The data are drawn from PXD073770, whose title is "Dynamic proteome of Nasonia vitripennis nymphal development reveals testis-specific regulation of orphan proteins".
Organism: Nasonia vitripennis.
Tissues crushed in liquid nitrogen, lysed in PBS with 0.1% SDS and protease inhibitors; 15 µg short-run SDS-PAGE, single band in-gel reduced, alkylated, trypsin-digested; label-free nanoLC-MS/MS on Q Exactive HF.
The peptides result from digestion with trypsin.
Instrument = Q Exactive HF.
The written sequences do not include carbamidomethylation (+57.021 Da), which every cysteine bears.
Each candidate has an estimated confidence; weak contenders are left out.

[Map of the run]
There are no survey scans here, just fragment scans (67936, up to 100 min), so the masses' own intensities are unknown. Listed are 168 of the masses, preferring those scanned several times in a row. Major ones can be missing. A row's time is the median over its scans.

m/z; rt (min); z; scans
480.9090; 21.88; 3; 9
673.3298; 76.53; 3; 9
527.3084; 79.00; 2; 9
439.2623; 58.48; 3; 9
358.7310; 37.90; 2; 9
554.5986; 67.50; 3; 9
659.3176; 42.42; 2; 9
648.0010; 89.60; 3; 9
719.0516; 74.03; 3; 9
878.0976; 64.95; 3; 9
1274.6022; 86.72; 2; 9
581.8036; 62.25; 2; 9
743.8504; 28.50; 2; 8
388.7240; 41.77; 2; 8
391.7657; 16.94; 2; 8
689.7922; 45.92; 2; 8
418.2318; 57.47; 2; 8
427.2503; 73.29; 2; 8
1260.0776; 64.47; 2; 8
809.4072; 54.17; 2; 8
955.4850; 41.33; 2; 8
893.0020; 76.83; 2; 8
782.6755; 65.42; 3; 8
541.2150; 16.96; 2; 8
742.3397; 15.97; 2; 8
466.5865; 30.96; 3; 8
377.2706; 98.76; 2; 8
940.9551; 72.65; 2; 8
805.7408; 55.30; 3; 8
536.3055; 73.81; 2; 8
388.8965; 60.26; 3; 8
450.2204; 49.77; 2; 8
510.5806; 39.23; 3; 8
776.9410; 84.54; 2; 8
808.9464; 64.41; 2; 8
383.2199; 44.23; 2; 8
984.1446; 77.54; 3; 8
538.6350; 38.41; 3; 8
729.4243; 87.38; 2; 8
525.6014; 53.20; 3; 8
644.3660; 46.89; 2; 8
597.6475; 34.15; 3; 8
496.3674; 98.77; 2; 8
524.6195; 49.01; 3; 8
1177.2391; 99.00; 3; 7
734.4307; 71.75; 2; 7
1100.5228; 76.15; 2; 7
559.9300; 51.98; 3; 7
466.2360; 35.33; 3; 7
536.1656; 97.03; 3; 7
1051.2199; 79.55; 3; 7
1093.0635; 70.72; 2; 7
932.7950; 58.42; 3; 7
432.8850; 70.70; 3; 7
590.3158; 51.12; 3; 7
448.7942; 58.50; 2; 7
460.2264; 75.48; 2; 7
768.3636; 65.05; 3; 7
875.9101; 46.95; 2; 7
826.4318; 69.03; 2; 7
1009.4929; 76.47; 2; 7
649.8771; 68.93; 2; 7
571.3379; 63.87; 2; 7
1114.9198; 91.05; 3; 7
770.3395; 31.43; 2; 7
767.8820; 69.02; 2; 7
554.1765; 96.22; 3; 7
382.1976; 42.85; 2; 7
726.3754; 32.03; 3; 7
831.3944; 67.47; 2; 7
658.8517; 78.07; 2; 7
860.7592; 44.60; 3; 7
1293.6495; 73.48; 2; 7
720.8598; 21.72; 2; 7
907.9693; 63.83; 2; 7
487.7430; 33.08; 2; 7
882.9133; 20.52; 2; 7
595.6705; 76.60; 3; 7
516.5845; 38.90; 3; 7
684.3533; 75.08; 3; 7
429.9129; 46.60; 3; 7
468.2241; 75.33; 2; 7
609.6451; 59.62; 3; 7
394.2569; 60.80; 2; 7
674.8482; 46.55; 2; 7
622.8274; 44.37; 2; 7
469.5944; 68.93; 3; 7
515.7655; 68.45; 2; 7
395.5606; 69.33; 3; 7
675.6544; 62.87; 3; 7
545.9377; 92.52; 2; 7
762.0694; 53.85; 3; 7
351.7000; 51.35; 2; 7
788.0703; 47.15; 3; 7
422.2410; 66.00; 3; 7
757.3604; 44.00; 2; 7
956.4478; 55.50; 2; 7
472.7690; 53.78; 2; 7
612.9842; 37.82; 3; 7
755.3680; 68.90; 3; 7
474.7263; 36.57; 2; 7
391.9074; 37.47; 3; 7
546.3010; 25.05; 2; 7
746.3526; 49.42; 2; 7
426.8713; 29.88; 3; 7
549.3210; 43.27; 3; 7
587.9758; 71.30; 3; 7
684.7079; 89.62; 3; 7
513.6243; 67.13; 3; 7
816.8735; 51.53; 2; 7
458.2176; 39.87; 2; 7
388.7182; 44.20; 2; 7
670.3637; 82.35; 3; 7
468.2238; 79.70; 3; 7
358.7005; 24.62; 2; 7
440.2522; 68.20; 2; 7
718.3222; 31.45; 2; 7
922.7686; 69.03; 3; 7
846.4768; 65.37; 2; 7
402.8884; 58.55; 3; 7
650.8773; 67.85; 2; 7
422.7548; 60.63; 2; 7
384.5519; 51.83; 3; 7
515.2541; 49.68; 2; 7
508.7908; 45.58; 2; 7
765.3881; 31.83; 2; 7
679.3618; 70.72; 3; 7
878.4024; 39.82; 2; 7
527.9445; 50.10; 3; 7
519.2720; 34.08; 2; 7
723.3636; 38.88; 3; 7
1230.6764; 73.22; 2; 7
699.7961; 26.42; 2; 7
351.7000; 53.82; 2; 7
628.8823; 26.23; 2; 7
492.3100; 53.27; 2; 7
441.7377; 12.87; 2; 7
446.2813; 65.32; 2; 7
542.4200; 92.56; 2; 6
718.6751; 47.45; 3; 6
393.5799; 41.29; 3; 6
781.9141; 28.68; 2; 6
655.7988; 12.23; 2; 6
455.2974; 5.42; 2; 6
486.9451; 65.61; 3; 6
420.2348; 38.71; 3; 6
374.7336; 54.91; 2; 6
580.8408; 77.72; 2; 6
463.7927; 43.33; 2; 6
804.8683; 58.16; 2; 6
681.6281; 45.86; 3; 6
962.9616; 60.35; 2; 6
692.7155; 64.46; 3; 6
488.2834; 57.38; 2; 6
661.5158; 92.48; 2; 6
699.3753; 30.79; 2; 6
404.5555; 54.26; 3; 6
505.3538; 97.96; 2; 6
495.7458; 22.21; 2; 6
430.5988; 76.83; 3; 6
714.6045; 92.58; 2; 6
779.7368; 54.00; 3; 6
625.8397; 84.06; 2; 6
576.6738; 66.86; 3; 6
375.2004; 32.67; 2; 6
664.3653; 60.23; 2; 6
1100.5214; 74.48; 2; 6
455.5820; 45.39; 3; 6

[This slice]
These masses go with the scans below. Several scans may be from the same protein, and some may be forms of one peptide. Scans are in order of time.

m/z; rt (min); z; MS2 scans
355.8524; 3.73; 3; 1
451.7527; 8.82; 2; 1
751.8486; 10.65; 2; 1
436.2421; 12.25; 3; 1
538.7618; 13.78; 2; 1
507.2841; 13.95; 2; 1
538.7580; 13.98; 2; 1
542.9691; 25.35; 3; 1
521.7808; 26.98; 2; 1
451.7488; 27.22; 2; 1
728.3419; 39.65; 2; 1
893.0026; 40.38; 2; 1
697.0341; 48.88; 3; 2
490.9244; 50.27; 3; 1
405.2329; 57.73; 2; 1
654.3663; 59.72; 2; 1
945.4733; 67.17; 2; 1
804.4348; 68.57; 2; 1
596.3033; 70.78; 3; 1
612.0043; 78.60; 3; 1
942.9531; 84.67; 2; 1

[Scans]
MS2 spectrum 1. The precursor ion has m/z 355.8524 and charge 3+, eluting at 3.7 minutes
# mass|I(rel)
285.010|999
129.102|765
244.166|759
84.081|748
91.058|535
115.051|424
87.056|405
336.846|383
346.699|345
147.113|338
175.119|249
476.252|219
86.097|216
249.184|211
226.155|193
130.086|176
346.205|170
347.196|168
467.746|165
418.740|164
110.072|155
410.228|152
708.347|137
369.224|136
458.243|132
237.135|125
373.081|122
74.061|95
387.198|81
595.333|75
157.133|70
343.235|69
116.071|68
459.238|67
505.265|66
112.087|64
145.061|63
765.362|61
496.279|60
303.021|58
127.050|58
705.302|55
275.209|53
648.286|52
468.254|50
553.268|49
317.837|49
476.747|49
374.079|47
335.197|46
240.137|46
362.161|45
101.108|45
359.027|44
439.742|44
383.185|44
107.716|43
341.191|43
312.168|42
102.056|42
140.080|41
Sequence: GGDNNKHVPK [almost certain]
Assignments: 74.06 [y1 2+]; 84.08 [immonium K-NH3]; 87.06 [a2]; 101.11 [immonium K]; 110.07 [immonium H]; 115.05 [b2]; 129.10 [y1-H2O]; 130.09 [y1-NH3]; 147.11 [y1]; 226.16 [y2-H2O]; 244.17 [y2]; 317.84 [y8 3+]; 336.85 [y9 3+]; 343.24 [y3]; 362.16 [b7 2+]; 410.23 [y7-NH3 2+]; 418.74 [y7 2+]; 467.75 [y8-NH3 2+]; 476.25 [y8 2+]; 705.30 [b7-H2O]

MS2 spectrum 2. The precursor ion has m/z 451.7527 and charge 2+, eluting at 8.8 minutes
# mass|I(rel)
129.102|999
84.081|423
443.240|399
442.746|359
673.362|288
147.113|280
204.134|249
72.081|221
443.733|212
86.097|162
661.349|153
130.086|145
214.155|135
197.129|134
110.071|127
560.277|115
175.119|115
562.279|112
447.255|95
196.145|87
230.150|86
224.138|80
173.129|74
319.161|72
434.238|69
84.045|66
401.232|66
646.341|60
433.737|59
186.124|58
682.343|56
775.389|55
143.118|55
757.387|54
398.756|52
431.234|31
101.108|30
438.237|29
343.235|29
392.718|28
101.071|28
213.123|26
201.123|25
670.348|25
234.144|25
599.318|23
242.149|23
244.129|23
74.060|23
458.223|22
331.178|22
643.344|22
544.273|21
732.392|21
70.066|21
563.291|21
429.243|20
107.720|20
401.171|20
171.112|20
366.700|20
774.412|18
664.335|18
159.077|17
Sequence: QLVDKDGK [highly likely]
Assignments: 72.08 [immonium V]; 84.05 [immonium Q-NH3]; 84.08 [immonium K-NH3]; 86.10 [immonium L/I]; 101.07 [a1]; 101.11 [immonium K]; 129.10 [y1-H2O]; 130.09 [y1-NH3]; 147.11 [y1]; 186.12 [y2-H2O]; 204.13 [y2]; 214.16 [a2]; 224.14 [b2-H2O]; 242.15 [b2]; 244.13 [int DK]; 319.16 [y3]; 331.18 [y6 2+]; 429.24 [y4-H2O]; 438.24 [b4-H2O]; 442.75 [p-H2O 2+]; 443.24 [p-NH3 2+]; 447.26 [y4]; 458.22 [int VDKD]; 544.27 [y5-H2O]; 562.28 [y5]; 643.34 [y6-H2O]; 661.35 [y6]; 682.34 [b6-NH3]

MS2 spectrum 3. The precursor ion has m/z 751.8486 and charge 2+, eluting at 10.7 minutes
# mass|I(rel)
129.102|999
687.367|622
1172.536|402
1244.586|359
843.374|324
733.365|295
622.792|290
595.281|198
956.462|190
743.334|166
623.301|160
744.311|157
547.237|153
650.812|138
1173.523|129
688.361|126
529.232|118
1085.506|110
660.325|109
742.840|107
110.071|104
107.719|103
Sequence: SDKSEIVNGHECK [almost certain]
Assignments: 110.07 [immonium H]; 129.10 [y1-H2O]; 547.24 [b5]; 650.81 [y11 2+]; 660.33 [b6]; 742.84 [p-H2O 2+]; 743.33 [p-NH3 2+]; 744.31 [y6]; 843.37 [y7]; 956.46 [y8]; 1085.51 [y9]; 1172.54 [y10]

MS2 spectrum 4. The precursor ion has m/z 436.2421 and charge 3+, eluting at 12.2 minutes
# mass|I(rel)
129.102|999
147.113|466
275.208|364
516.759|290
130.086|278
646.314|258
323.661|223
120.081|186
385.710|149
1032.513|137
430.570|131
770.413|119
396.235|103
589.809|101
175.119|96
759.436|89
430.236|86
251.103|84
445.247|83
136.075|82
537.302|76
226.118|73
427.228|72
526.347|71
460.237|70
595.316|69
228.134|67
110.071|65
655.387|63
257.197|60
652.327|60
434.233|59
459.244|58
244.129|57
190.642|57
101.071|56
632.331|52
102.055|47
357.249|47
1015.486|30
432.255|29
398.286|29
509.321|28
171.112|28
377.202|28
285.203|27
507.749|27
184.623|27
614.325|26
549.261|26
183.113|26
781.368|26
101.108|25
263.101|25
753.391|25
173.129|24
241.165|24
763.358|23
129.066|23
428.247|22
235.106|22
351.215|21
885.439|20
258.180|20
Sequence: AILGNSVDFKDK [more likely than not]
Assignments: 101.11 [immonium K]; 120.08 [immonium F]; 129.10 [y1-H2O]; 130.09 [y1-NH3]; 147.11 [y1]; 244.13 [y2-H2O]; 430.24 [p-H2O 3+]; 430.57 [p-NH3 3+]; 537.30 [y4]; 652.33 [y5]; 655.39 [b7]; 753.39 [b8-NH3]; 770.41 [b8]

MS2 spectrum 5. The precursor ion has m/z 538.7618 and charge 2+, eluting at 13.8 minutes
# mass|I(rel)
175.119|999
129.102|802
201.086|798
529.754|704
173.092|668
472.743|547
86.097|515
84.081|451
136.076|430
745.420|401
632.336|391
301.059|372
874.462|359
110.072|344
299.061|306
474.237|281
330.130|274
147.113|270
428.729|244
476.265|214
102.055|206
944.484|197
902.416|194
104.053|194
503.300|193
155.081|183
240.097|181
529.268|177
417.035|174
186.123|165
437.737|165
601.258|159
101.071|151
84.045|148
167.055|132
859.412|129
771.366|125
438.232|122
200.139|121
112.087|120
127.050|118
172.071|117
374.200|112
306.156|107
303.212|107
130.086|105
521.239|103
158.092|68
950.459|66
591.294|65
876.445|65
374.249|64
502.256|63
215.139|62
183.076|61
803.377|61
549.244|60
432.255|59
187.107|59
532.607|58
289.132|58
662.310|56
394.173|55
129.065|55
Sequence: EAERDAVMR [almost certain]
Assignments: 84.05 [immonium E-H2O]; 102.06 [a1]; 104.05 [immonium M]; 112.09 [immonium R-NH3]; 158.09 [y1-NH3]; 173.09 [a2]; 175.12 [y1]; 183.08 [b2-H2O]; 201.09 [b2]; 289.13 [y2-NH3]; 306.16 [y2]; 330.13 [b3]; 374.20 [y6 2+]; 474.24 [y8 2+]; 476.27 [y4]; 529.75 [p-H2O 2+]; 591.29 [y5]; 601.26 [b5]; 771.37 [b7]; 859.41 [y7-NH3]; 876.45 [y7]; 902.42 [b8]
Probably co-isolated: AEELEEAKR (2+, m/z 537.78): 303.21 [y2]; 374.25 [y3]; 632.34 [y5]; 745.42 [y6]; 874.46 [y7]

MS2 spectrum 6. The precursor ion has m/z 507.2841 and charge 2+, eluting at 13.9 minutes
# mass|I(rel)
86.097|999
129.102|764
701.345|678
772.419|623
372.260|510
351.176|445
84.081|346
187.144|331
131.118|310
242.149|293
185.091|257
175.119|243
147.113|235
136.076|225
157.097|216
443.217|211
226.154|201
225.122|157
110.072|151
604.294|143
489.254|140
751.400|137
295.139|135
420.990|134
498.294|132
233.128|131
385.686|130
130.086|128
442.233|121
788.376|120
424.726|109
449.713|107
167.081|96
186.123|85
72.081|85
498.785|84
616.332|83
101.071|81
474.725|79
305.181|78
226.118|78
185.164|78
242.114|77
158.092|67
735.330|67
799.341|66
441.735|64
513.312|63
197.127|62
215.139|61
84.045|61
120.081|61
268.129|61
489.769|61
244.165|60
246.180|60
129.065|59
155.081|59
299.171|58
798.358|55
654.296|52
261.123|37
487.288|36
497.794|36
Sequence: LQGVEDPKK [almost certain]
Assignments: 72.08 [immonium V]; 84.05 [immonium E-H2O]; 84.08 [immonium K-NH3]; 86.10 [immonium L/I]; 101.07 [immonium Q]; 129.10 [y1-H2O]; 130.09 [y1-NH3]; 147.11 [y1]; 225.12 [b2-NH3]; 242.15 [b2]; 299.17 [b3]; 372.26 [y3]; 441.74 [y8-H2O 2+]; 442.23 [y8-NH3 2+]; 487.29 [y4]; 616.33 [y5]; 772.42 [y7]
Probably co-isolated: AGPSPPSDASK (2+, m/z 507.25): 129.07 [b2]; 226.12 [b3]; 305.18 [y3]; 604.29 [y6]; 701.35 [y7]; 788.38 [y8]

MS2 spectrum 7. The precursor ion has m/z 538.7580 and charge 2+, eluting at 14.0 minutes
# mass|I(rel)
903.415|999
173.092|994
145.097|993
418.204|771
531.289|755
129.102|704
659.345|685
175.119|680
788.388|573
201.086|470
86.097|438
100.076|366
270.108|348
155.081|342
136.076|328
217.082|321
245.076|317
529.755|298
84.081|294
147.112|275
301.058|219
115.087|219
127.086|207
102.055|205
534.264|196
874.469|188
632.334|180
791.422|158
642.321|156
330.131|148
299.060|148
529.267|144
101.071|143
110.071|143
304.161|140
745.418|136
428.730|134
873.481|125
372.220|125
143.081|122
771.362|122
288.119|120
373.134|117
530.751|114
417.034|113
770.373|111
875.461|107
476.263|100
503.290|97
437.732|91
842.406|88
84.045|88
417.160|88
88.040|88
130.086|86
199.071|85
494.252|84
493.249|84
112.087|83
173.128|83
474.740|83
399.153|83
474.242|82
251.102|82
Sequence: ATDEQINER selected as M+1 [highly likely] / EAERDAVMR [less likely]
Another sequence also explains some of the peaks.
Assignments, taking the likeliest candidate: 84.05 [immonium E-H2O]; 86.10 [immonium L/I]; 88.04 [immonium D]; 101.07 [immonium Q]; 102.06 [immonium E]; 112.09 [immonium R-NH3]; 145.10 [a2]; 155.08 [b2-H2O]; 173.09 [b2]; 175.12 [y1]; 199.07 [int TD-H2O]; 217.08 [int TD]; 245.08 [int DE]; 270.11 [b3-H2O]; 288.12 [b3]; 304.16 [y2]; 373.13 [int DEQ]; 399.15 [b4-H2O]; 417.16 [b4]; 418.20 [y3]; 531.29 [y4]; 642.32 [y5-NH3]; 659.35 [y5]; 770.37 [y6-H2O]; 771.36 [y6-NH3]; 788.39 [y6]; 903.42 [y7]
Probably co-isolated: AEELEEAKR (2+, m/z 537.78): 201.09 [b2]; 330.13 [b3]; 503.29 [y4]; 632.33 [y5]; 745.42 [y6]

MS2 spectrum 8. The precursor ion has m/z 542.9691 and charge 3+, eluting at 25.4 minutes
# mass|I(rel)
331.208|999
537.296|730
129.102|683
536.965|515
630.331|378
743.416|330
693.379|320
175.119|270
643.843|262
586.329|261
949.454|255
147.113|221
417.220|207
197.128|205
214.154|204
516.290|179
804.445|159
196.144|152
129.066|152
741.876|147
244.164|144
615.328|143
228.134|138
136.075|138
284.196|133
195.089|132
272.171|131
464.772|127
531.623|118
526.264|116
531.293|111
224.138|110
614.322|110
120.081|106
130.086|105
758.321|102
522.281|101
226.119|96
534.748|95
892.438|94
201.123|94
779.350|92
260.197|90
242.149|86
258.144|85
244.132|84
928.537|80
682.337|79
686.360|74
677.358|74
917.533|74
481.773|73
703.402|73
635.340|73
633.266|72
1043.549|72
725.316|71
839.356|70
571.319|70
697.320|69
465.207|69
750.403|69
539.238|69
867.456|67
Compared with scan 2, this peptide measures about 724.39 Da heavier. Shared peaks include scan 2's b2. Shifted by that mass, divided by the ion's charge: scan 2's y2 to 928.54 (y8 here), y3 to 1043.55 (y9 here), y6 2+ to 693.38 (y12 2+ here).
Sequence: QLVDKDGKLNVQNR [almost certain]
Assignments: 175.12 [y1]; 214.15 [a2]; 224.14 [b2-H2O]; 228.13 [int LN]; 242.15 [b2]; 417.22 [y3]; 464.77 [y8 2+]; 516.29 [y4]; 522.28 [y9 2+]; 536.97 [p-H2O 3+]; 537.30 [p-NH3 3+]; 586.33 [y10 2+]; 630.33 [y5]; 643.84 [y11 2+]; 682.34 [b6-NH3]; 693.38 [y12 2+]; 743.42 [y6]; 867.46 [b8-NH3]; 928.54 [y8]; 1043.55 [y9]
Probably co-isolated: HGLACWNTK (2+, m/z 543.76): 147.11 [y1]; 195.09 [b2]; 539.24 [b5]; 725.32 [b6]; 779.35 [y6]; 839.36 [b7]; 892.44 [y7]; 949.45 [y8]

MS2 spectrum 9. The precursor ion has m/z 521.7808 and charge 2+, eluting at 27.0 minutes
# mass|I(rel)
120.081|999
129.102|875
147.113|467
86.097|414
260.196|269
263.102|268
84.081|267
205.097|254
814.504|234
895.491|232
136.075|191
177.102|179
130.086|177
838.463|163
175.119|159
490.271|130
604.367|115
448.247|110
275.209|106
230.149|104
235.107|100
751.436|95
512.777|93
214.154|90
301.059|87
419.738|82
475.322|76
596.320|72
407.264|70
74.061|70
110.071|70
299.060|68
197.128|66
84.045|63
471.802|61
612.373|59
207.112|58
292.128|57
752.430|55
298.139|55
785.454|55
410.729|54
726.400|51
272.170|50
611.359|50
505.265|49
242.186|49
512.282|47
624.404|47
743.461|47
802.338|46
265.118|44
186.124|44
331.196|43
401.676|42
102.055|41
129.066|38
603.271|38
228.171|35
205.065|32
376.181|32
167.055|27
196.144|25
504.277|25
Sequence: FGSFETVKK [almost certain]
Assignments: 74.06 [immonium T]; 84.05 [immonium E-H2O]; 84.08 [immonium K-NH3]; 102.06 [immonium E]; 120.08 [immonium F]; 129.10 [y1-H2O]; 130.09 [y1-NH3]; 147.11 [y1]; 177.10 [a2]; 205.10 [b2]; 275.21 [y2]; 292.13 [b3]; 410.73 [y7-H2O 2+]; 419.74 [y7 2+]; 448.25 [y8 2+]; 475.32 [y4]; 512.78 [p-H2O 2+]; 604.37 [y5]; 751.44 [y6]; 838.46 [y7]; 895.49 [y8]

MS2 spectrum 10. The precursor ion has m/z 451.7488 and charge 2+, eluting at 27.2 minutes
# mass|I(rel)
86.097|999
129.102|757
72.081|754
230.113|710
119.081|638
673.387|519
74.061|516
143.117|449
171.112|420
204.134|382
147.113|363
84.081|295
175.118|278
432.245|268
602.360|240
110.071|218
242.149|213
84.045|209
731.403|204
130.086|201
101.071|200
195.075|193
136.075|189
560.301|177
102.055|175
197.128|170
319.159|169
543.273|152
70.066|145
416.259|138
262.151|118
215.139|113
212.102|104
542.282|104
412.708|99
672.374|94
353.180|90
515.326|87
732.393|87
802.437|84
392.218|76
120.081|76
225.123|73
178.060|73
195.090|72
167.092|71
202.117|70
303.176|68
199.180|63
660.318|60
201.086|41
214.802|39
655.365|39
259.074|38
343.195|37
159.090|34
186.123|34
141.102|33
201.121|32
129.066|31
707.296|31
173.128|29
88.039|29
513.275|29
Sequence: TQLQLDGK [almost certain]
Assignments: 74.06 [a1]; 84.05 [immonium Q-NH3]; 84.08 [immonium K-NH3]; 86.10 [immonium L/I]; 88.04 [immonium D]; 101.07 [immonium Q]; 129.10 [y1-H2O]; 130.09 [y1-NH3]; 147.11 [y1]; 186.12 [y2-H2O]; 202.12 [a2]; 204.13 [y2]; 212.10 [b2-H2O]; 230.11 [b2]; 319.16 [y3]; 343.20 [b3]; 392.22 [y7-H2O 2+]; 432.25 [y4]; 543.27 [y5-NH3]; 560.30 [y5]; 673.39 [y6]
Probably co-isolated: VAESVLQR (2+, m/z 451.26): 171.11 [b2]; 175.12 [y1]; 303.18 [y2]; 416.26 [y3]; 515.33 [y4]; 602.36 [y5]; 731.40 [y6]; 802.44 [y7]

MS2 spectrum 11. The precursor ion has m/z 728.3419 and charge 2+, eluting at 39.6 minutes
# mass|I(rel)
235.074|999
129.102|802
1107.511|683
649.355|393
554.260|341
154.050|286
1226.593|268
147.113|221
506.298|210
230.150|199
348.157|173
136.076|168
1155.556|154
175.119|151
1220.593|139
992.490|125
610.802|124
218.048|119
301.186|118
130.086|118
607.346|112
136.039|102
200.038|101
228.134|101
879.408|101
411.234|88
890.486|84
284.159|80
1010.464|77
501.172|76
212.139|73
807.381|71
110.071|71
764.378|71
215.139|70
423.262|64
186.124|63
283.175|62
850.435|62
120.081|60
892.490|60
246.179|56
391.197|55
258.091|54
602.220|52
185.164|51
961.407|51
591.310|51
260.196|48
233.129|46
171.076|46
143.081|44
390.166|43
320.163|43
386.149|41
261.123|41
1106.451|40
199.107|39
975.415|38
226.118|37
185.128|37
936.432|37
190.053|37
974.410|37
Sequence: no reliable match
A peptide near this m/z would explain some peaks: TKAYLDDPEYIK (2+, m/z 728.37): 147.11 [y1]; 230.15 [b2]; 260.20 [y2]; 301.19 [b3]; 423.26 [y3]; 649.36 [y5]; 764.38 [y6]; 879.41 [y7]; 992.49 [y8]; 1155.56 [y9]; 1226.59 [y10]

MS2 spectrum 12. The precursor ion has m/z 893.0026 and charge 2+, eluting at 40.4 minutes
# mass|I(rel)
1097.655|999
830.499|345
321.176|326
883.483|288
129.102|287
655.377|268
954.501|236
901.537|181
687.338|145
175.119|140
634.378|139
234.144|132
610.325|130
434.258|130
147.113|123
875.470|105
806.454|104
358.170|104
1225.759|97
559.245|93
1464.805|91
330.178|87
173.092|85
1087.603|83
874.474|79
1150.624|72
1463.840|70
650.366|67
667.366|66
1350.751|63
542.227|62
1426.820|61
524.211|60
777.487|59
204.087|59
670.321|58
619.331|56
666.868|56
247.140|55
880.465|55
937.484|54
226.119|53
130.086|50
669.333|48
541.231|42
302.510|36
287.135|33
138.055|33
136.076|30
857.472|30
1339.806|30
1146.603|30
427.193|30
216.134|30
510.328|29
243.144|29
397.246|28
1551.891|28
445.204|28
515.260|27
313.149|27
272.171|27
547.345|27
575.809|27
Sequence: no reliable match

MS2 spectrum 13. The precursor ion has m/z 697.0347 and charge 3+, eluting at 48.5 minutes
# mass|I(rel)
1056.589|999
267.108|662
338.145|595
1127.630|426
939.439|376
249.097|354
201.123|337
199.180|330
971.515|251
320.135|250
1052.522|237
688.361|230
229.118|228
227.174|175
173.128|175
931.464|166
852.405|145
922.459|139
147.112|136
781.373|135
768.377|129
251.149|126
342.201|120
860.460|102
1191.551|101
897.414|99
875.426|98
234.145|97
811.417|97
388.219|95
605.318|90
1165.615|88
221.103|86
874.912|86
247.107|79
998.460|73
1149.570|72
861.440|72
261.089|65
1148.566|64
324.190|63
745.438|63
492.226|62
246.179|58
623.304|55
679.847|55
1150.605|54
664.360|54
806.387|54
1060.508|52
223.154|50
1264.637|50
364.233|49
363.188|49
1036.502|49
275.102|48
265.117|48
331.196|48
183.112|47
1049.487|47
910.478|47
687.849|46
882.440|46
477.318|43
Sequence: unknown
A peptide near this m/z would explain some peaks: IILHIKEDQTEYLEESK (3+, m/z 696.70): 147.11 [y1]; 227.17 [b2]; 234.15 [y2]; 363.19 [y3]; 477.32 [b4]; 492.23 [y4]; 605.32 [y5]; 768.38 [y6]; 897.41 [y7]

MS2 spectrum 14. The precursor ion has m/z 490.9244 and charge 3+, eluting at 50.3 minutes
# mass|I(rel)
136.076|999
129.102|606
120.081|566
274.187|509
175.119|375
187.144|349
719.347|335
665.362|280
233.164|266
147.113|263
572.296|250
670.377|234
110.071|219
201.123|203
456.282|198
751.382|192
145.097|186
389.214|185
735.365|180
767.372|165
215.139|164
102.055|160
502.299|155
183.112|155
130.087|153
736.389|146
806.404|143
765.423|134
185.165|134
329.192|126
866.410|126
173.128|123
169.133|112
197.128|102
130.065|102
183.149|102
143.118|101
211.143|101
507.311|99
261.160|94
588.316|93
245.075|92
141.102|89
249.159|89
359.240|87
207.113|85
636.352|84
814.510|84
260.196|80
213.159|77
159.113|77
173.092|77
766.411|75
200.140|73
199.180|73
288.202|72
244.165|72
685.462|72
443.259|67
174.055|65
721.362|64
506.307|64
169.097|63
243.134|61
Sequence: KGSGLEYAYIDVR [almost certain]
Assignments: 102.06 [immonium E]; 136.08 [immonium Y]; 169.10 [b2-NH3]; 175.12 [y1]; 274.19 [y2]; 389.21 [y3]; 443.26 [b5]; 502.30 [y4]; 572.30 [b6]; 665.36 [y5]; 735.37 [b7]; 736.39 [y6]; 806.40 [b8]

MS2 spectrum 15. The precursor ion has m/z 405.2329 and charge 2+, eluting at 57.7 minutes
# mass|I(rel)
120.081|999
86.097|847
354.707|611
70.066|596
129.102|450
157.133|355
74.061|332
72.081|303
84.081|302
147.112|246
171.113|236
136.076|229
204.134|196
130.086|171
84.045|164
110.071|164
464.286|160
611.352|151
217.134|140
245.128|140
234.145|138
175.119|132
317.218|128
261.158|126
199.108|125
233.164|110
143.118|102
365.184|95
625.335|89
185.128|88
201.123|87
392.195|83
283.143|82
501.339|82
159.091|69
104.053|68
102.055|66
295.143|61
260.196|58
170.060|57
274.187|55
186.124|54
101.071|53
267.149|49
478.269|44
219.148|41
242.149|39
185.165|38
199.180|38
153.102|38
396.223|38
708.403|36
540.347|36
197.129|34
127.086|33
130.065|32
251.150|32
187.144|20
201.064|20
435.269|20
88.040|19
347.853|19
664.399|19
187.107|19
Sequence: TPFFLGK [almost certain]
Assignments: 70.07 [immonium P]; 74.06 [a1]; 84.08 [immonium K-NH3]; 86.10 [immonium L/I]; 120.08 [immonium F]; 129.10 [y1-H2O]; 130.09 [y1-NH3]; 147.11 [y1]; 171.11 [a2]; 186.12 [y2-H2O]; 187.11 [y2-NH3]; 199.11 [b2]; 204.13 [y2]; 217.13 [int PF-CO]; 233.16 [int FL-CO]; 245.13 [int PF]; 261.16 [int FL]; 267.15 [int FF-CO]; 295.14 [int FF]; 317.22 [y3]; 354.71 [y6 2+]; 392.20 [int PFF]; 396.22 [p-H2O 2+]; 464.29 [y4]; 611.35 [y5]; 708.40 [y6]

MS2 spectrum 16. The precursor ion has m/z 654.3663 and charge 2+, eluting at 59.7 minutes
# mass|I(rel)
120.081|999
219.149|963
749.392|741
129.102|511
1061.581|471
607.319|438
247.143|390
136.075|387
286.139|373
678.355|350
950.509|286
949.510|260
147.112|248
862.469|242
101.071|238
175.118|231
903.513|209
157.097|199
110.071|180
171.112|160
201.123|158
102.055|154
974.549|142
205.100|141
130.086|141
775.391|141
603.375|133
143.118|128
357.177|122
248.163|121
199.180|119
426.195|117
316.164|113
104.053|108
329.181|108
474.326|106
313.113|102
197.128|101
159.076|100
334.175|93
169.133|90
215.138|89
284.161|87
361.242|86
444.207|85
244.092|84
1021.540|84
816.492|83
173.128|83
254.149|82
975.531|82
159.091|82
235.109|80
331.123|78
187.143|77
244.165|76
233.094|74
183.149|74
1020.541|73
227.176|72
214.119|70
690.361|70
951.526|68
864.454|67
Sequence: VFSASNVELITK [almost certain]
Assignments: 102.06 [immonium E]; 120.08 [immonium F]; 129.10 [y1-H2O]; 130.09 [y1-NH3]; 147.11 [y1]; 219.15 [a2]; 247.14 [b2]; 248.16 [y2]; 316.16 [b3-H2O]; 334.18 [b3]; 361.24 [y3]; 474.33 [y4]; 603.38 [y5]; 903.51 [y8]; 974.55 [y9]; 1061.58 [y10]

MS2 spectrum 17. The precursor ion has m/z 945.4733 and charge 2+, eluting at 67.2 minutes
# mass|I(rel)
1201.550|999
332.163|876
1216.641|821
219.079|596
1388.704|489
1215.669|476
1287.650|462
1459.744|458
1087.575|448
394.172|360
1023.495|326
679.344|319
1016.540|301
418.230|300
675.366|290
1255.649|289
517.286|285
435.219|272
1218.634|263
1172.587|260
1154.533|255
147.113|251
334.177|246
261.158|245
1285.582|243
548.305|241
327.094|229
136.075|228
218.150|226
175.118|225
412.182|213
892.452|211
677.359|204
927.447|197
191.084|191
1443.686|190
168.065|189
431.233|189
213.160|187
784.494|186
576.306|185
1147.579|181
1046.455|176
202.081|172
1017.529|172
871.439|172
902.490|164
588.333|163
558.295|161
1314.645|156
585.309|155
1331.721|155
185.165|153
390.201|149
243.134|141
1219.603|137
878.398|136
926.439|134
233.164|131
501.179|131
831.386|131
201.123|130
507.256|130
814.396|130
Sequence: SVFLEIPLTHETECSK [highly likely]
Assignments: 147.11 [y1]; 334.18 [b3]; 394.17 [y3]; 548.31 [a5]; 558.30 [b5-H2O]; 576.31 [b5]; 675.37 [b12-H2O 2+]; 1201.55 [y10]; 1314.65 [y11]; 1443.69 [y12]

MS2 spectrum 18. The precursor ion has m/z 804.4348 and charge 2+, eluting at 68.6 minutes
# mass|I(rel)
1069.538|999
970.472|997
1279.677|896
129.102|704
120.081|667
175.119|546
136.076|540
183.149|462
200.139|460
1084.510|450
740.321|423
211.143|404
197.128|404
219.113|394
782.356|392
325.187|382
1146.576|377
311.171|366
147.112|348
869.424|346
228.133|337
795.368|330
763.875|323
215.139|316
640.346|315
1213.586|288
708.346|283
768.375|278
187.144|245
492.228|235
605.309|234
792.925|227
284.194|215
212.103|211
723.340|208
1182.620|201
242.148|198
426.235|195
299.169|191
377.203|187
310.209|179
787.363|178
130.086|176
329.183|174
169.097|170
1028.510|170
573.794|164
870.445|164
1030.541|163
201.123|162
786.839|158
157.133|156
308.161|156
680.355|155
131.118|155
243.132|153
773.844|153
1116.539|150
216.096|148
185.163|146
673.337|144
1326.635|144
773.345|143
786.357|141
Sequence: LTNPIVTTYIDTEK [highly likely]
Assignments: 129.10 [y1-H2O]; 130.09 [y1-NH3]; 136.08 [immonium Y]; 147.11 [y1]; 187.14 [a2]; 197.13 [b2-H2O]; 215.14 [b2]; 310.21 [int PIV]; 311.17 [b3-H2O]; 325.19 [int NPI]; 329.18 [b3]; 377.20 [y3]; 426.24 [b4]; 492.23 [y4]; 605.31 [y5]; 640.35 [y11 2+]; 768.38 [y6]; 869.42 [y7]; 970.47 [y8]; 1069.54 [y9]; 1182.62 [y10]; 1279.68 [y11]

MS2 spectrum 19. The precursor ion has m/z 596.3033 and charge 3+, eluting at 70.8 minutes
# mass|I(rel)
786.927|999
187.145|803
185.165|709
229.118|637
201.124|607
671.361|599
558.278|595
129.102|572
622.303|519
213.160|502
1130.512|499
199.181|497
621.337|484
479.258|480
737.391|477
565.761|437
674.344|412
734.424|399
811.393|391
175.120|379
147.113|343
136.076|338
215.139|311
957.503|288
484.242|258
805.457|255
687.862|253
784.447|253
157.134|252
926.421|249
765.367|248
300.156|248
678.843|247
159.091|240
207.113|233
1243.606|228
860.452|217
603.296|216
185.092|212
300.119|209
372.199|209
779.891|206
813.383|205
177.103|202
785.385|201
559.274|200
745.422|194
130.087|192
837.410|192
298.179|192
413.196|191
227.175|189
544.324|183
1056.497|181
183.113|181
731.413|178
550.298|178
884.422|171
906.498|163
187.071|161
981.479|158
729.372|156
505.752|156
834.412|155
Sequence: IDTTLLGFDHANWQR [almost certain]
Assignments: 159.09 [immonium W]; 175.12 [y1]; 201.12 [a2]; 229.12 [b2]; 413.20 [b4-H2O]; 565.76 [y9 2+]; 603.30 [y4]; 622.30 [y10 2+]; 674.34 [y5]; 678.84 [y11 2+]; 729.37 [y12 2+]; 779.89 [y13 2+]; 811.39 [y6]; 837.41 [y14 2+]; 926.42 [y7]; 1130.51 [y9]; 1243.61 [y10]

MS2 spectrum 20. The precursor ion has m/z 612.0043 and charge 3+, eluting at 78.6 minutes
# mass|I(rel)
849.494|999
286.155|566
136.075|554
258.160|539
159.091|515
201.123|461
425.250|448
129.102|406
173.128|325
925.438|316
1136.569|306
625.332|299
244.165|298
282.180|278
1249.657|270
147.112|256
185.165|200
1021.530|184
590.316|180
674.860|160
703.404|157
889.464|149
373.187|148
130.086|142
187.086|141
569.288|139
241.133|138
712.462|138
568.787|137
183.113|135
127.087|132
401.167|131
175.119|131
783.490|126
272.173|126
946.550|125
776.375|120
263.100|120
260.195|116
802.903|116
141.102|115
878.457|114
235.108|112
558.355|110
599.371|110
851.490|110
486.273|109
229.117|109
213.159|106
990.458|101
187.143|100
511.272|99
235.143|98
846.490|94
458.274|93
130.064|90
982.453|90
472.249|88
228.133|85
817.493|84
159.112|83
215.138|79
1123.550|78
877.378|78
Sequence: LSVWVLDGDPGHANLLK [highly likely]
Assignments: 129.10 [y1-H2O]; 130.09 [y1-NH3]; 147.11 [y1]; 159.09 [immonium W]; 173.13 [a2]; 183.11 [b2-H2O]; 185.17 [int VL-CO]; 187.14 [y3 2+]; 201.12 [b2]; 213.16 [int VL]; 228.13 [int NL]; 229.12 [int LD]; 244.17 [y4 2+]; 258.16 [int VW-CO]; 260.20 [y2]; 282.18 [b3-H2O]; 286.16 [int VW]; 373.19 [int SVW]; 401.17 [int LDGD]; 425.25 [y8 2+]; 458.27 [a4]; 486.27 [b4]; 511.27 [y10 2+]; 558.36 [y5]; 568.79 [y11 2+]; 569.29 [y11 2+ isotope]; 625.33 [y12 2+]; 674.86 [y13 2+]; 849.49 [y8]; 1021.53 [y10]; 1136.57 [y11]; 1249.66 [y12]
Probably co-isolated: KLSTSGDSLYAILEIPK (3+, m/z 612.34): 599.37 [y5]; 712.46 [y6]; 776.38 [b8]; 783.49 [y7]; 889.46 [b9]

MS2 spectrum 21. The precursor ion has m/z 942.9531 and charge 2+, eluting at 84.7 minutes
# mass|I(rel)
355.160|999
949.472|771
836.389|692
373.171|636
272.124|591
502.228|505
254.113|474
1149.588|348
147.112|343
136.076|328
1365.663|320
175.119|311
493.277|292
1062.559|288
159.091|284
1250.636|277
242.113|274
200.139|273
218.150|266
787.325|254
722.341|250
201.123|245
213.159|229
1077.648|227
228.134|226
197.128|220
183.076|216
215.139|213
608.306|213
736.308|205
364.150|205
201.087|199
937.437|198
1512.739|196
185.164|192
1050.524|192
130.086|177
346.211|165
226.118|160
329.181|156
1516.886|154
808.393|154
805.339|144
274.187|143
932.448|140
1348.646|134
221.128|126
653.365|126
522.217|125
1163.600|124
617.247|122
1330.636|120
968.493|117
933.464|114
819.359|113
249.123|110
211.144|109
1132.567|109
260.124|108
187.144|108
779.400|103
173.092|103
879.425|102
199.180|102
Sequence: [+42.0106]-ASATFDTSLLNNDFQAK [almost certain]
Assignments: 130.09 [y1-NH3]; 147.11 [y1]; 173.09 [a2]; 183.08 [b2-H2O]; 200.14 [y2-H2O]; 201.09 [b2]; 201.12 [y2-NH3]; 218.15 [y2]; 221.13 [int TF-CO]; 228.13 [int LN]; 242.11 [int SAT-H2O]; 249.12 [int TF]; 254.11 [b3-H2O]; 260.12 [int SAT]; 272.12 [b3]; 329.18 [y3-NH3]; 346.21 [y3]; 355.16 [b4-H2O]; 364.15 [int TFD]; 373.17 [b4]; 493.28 [y4]; 502.23 [b5-H2O]; 608.31 [y5]; 722.34 [y6]; 736.31 [b7]; 805.34 [b8-H2O]; 819.36 [y7-NH3]; 836.39 [y7]; 932.45 [y8-NH3]; 949.47 [y8]; 1062.56 [y9]; 1132.57 [y10-NH3]; 1149.59 [y10]; 1250.64 [y11]; 1348.65 [y12-NH3]; 1365.66 [y12]; 1512.74 [y13]

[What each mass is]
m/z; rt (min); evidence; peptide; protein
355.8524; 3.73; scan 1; GGDNNKHVPK; Citrate transport protein (A0A7M6W8C2)
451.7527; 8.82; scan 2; QLVDKDGK; Citrate transport protein (A0A7M6W8C2)
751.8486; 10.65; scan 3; SDKSEIVNGHECK; Ankyrin repeat domain-containing protein (A0A7M7Q3A6)
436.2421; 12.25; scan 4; AILGNSVDFKDK (uncertain); type I protein arginine methyltransferase (A0A7M7Q787), if the peptide is right
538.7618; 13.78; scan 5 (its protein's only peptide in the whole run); EAERDAVMR; NADH dehydrogenase [ubiquinone] 1 subunit C2 (A0A7M6UG81) (rests on one peptide)
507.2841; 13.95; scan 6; LQGVEDPKK; Dynein light intermediate chain (A0A7M7G874)
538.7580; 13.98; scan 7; ATDEQINER selected as M+1; Bleomycin hydrolase (A0A7M7G134)
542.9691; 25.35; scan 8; QLVDKDGKLNVQNR; Citrate transport protein (A0A7M6W8C2)
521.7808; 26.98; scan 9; FGSFETVKK; Citrate transport protein (A0A7M6W8C2)
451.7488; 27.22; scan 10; TQLQLDGK; Citrate transport protein (A0A7M6W8C2)
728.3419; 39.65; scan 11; unlabelled; -
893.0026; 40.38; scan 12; unlabelled; -
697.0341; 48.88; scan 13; unlabelled; -
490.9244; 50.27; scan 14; KGSGLEYAYIDVR; Dynein light intermediate chain (A0A7M7G874)
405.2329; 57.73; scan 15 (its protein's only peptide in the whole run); TPFFLGK; glutathione transferase (A0A7M6UVH5) (rests on one peptide)
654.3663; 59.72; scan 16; VFSASNVELITK; Ankyrin repeat domain-containing protein (A0A7M7Q3A6)
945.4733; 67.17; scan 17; SVFLEIPLTHETECSK; type I protein arginine methyltransferase (A0A7M7Q787)
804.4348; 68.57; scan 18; LTNPIVTTYIDTEK; Ankyrin repeat domain-containing protein (A0A7M7Q3A6)
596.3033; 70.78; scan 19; IDTTLLGFDHANWQR; Ankyrin repeat domain-containing protein (A0A7M7Q3A6)
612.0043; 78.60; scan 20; LSVWVLDGDPGHANLLK; Dynein light intermediate chain (A0A7M7G874)
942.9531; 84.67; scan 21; [+42.0106]-ASATFDTSLLNNDFQAK; Dynein light intermediate chain (A0A7M7G874)

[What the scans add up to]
- Scans 1, 2, 8, 9 and 10: 5 peptides of Citrate transport protein (A0A7M6W8C2). These scans cover residues 67-74, 119-141 and 228-237 of its 326 residues.
- Scans 3, 16, 18 and 19: 4 peptides of Ankyrin repeat domain-containing protein (A0A7M7Q3A6). These scans cover residues 159-173, 252-265 and 280-304 of its 633 residues.
- Scans 6, 14, 20 and 21: 4 peptides of Dynein light intermediate chain (100122511, A0A7M7G874). These scans cover residues 2-18, 69-89 and 99-115 of its 486 residues.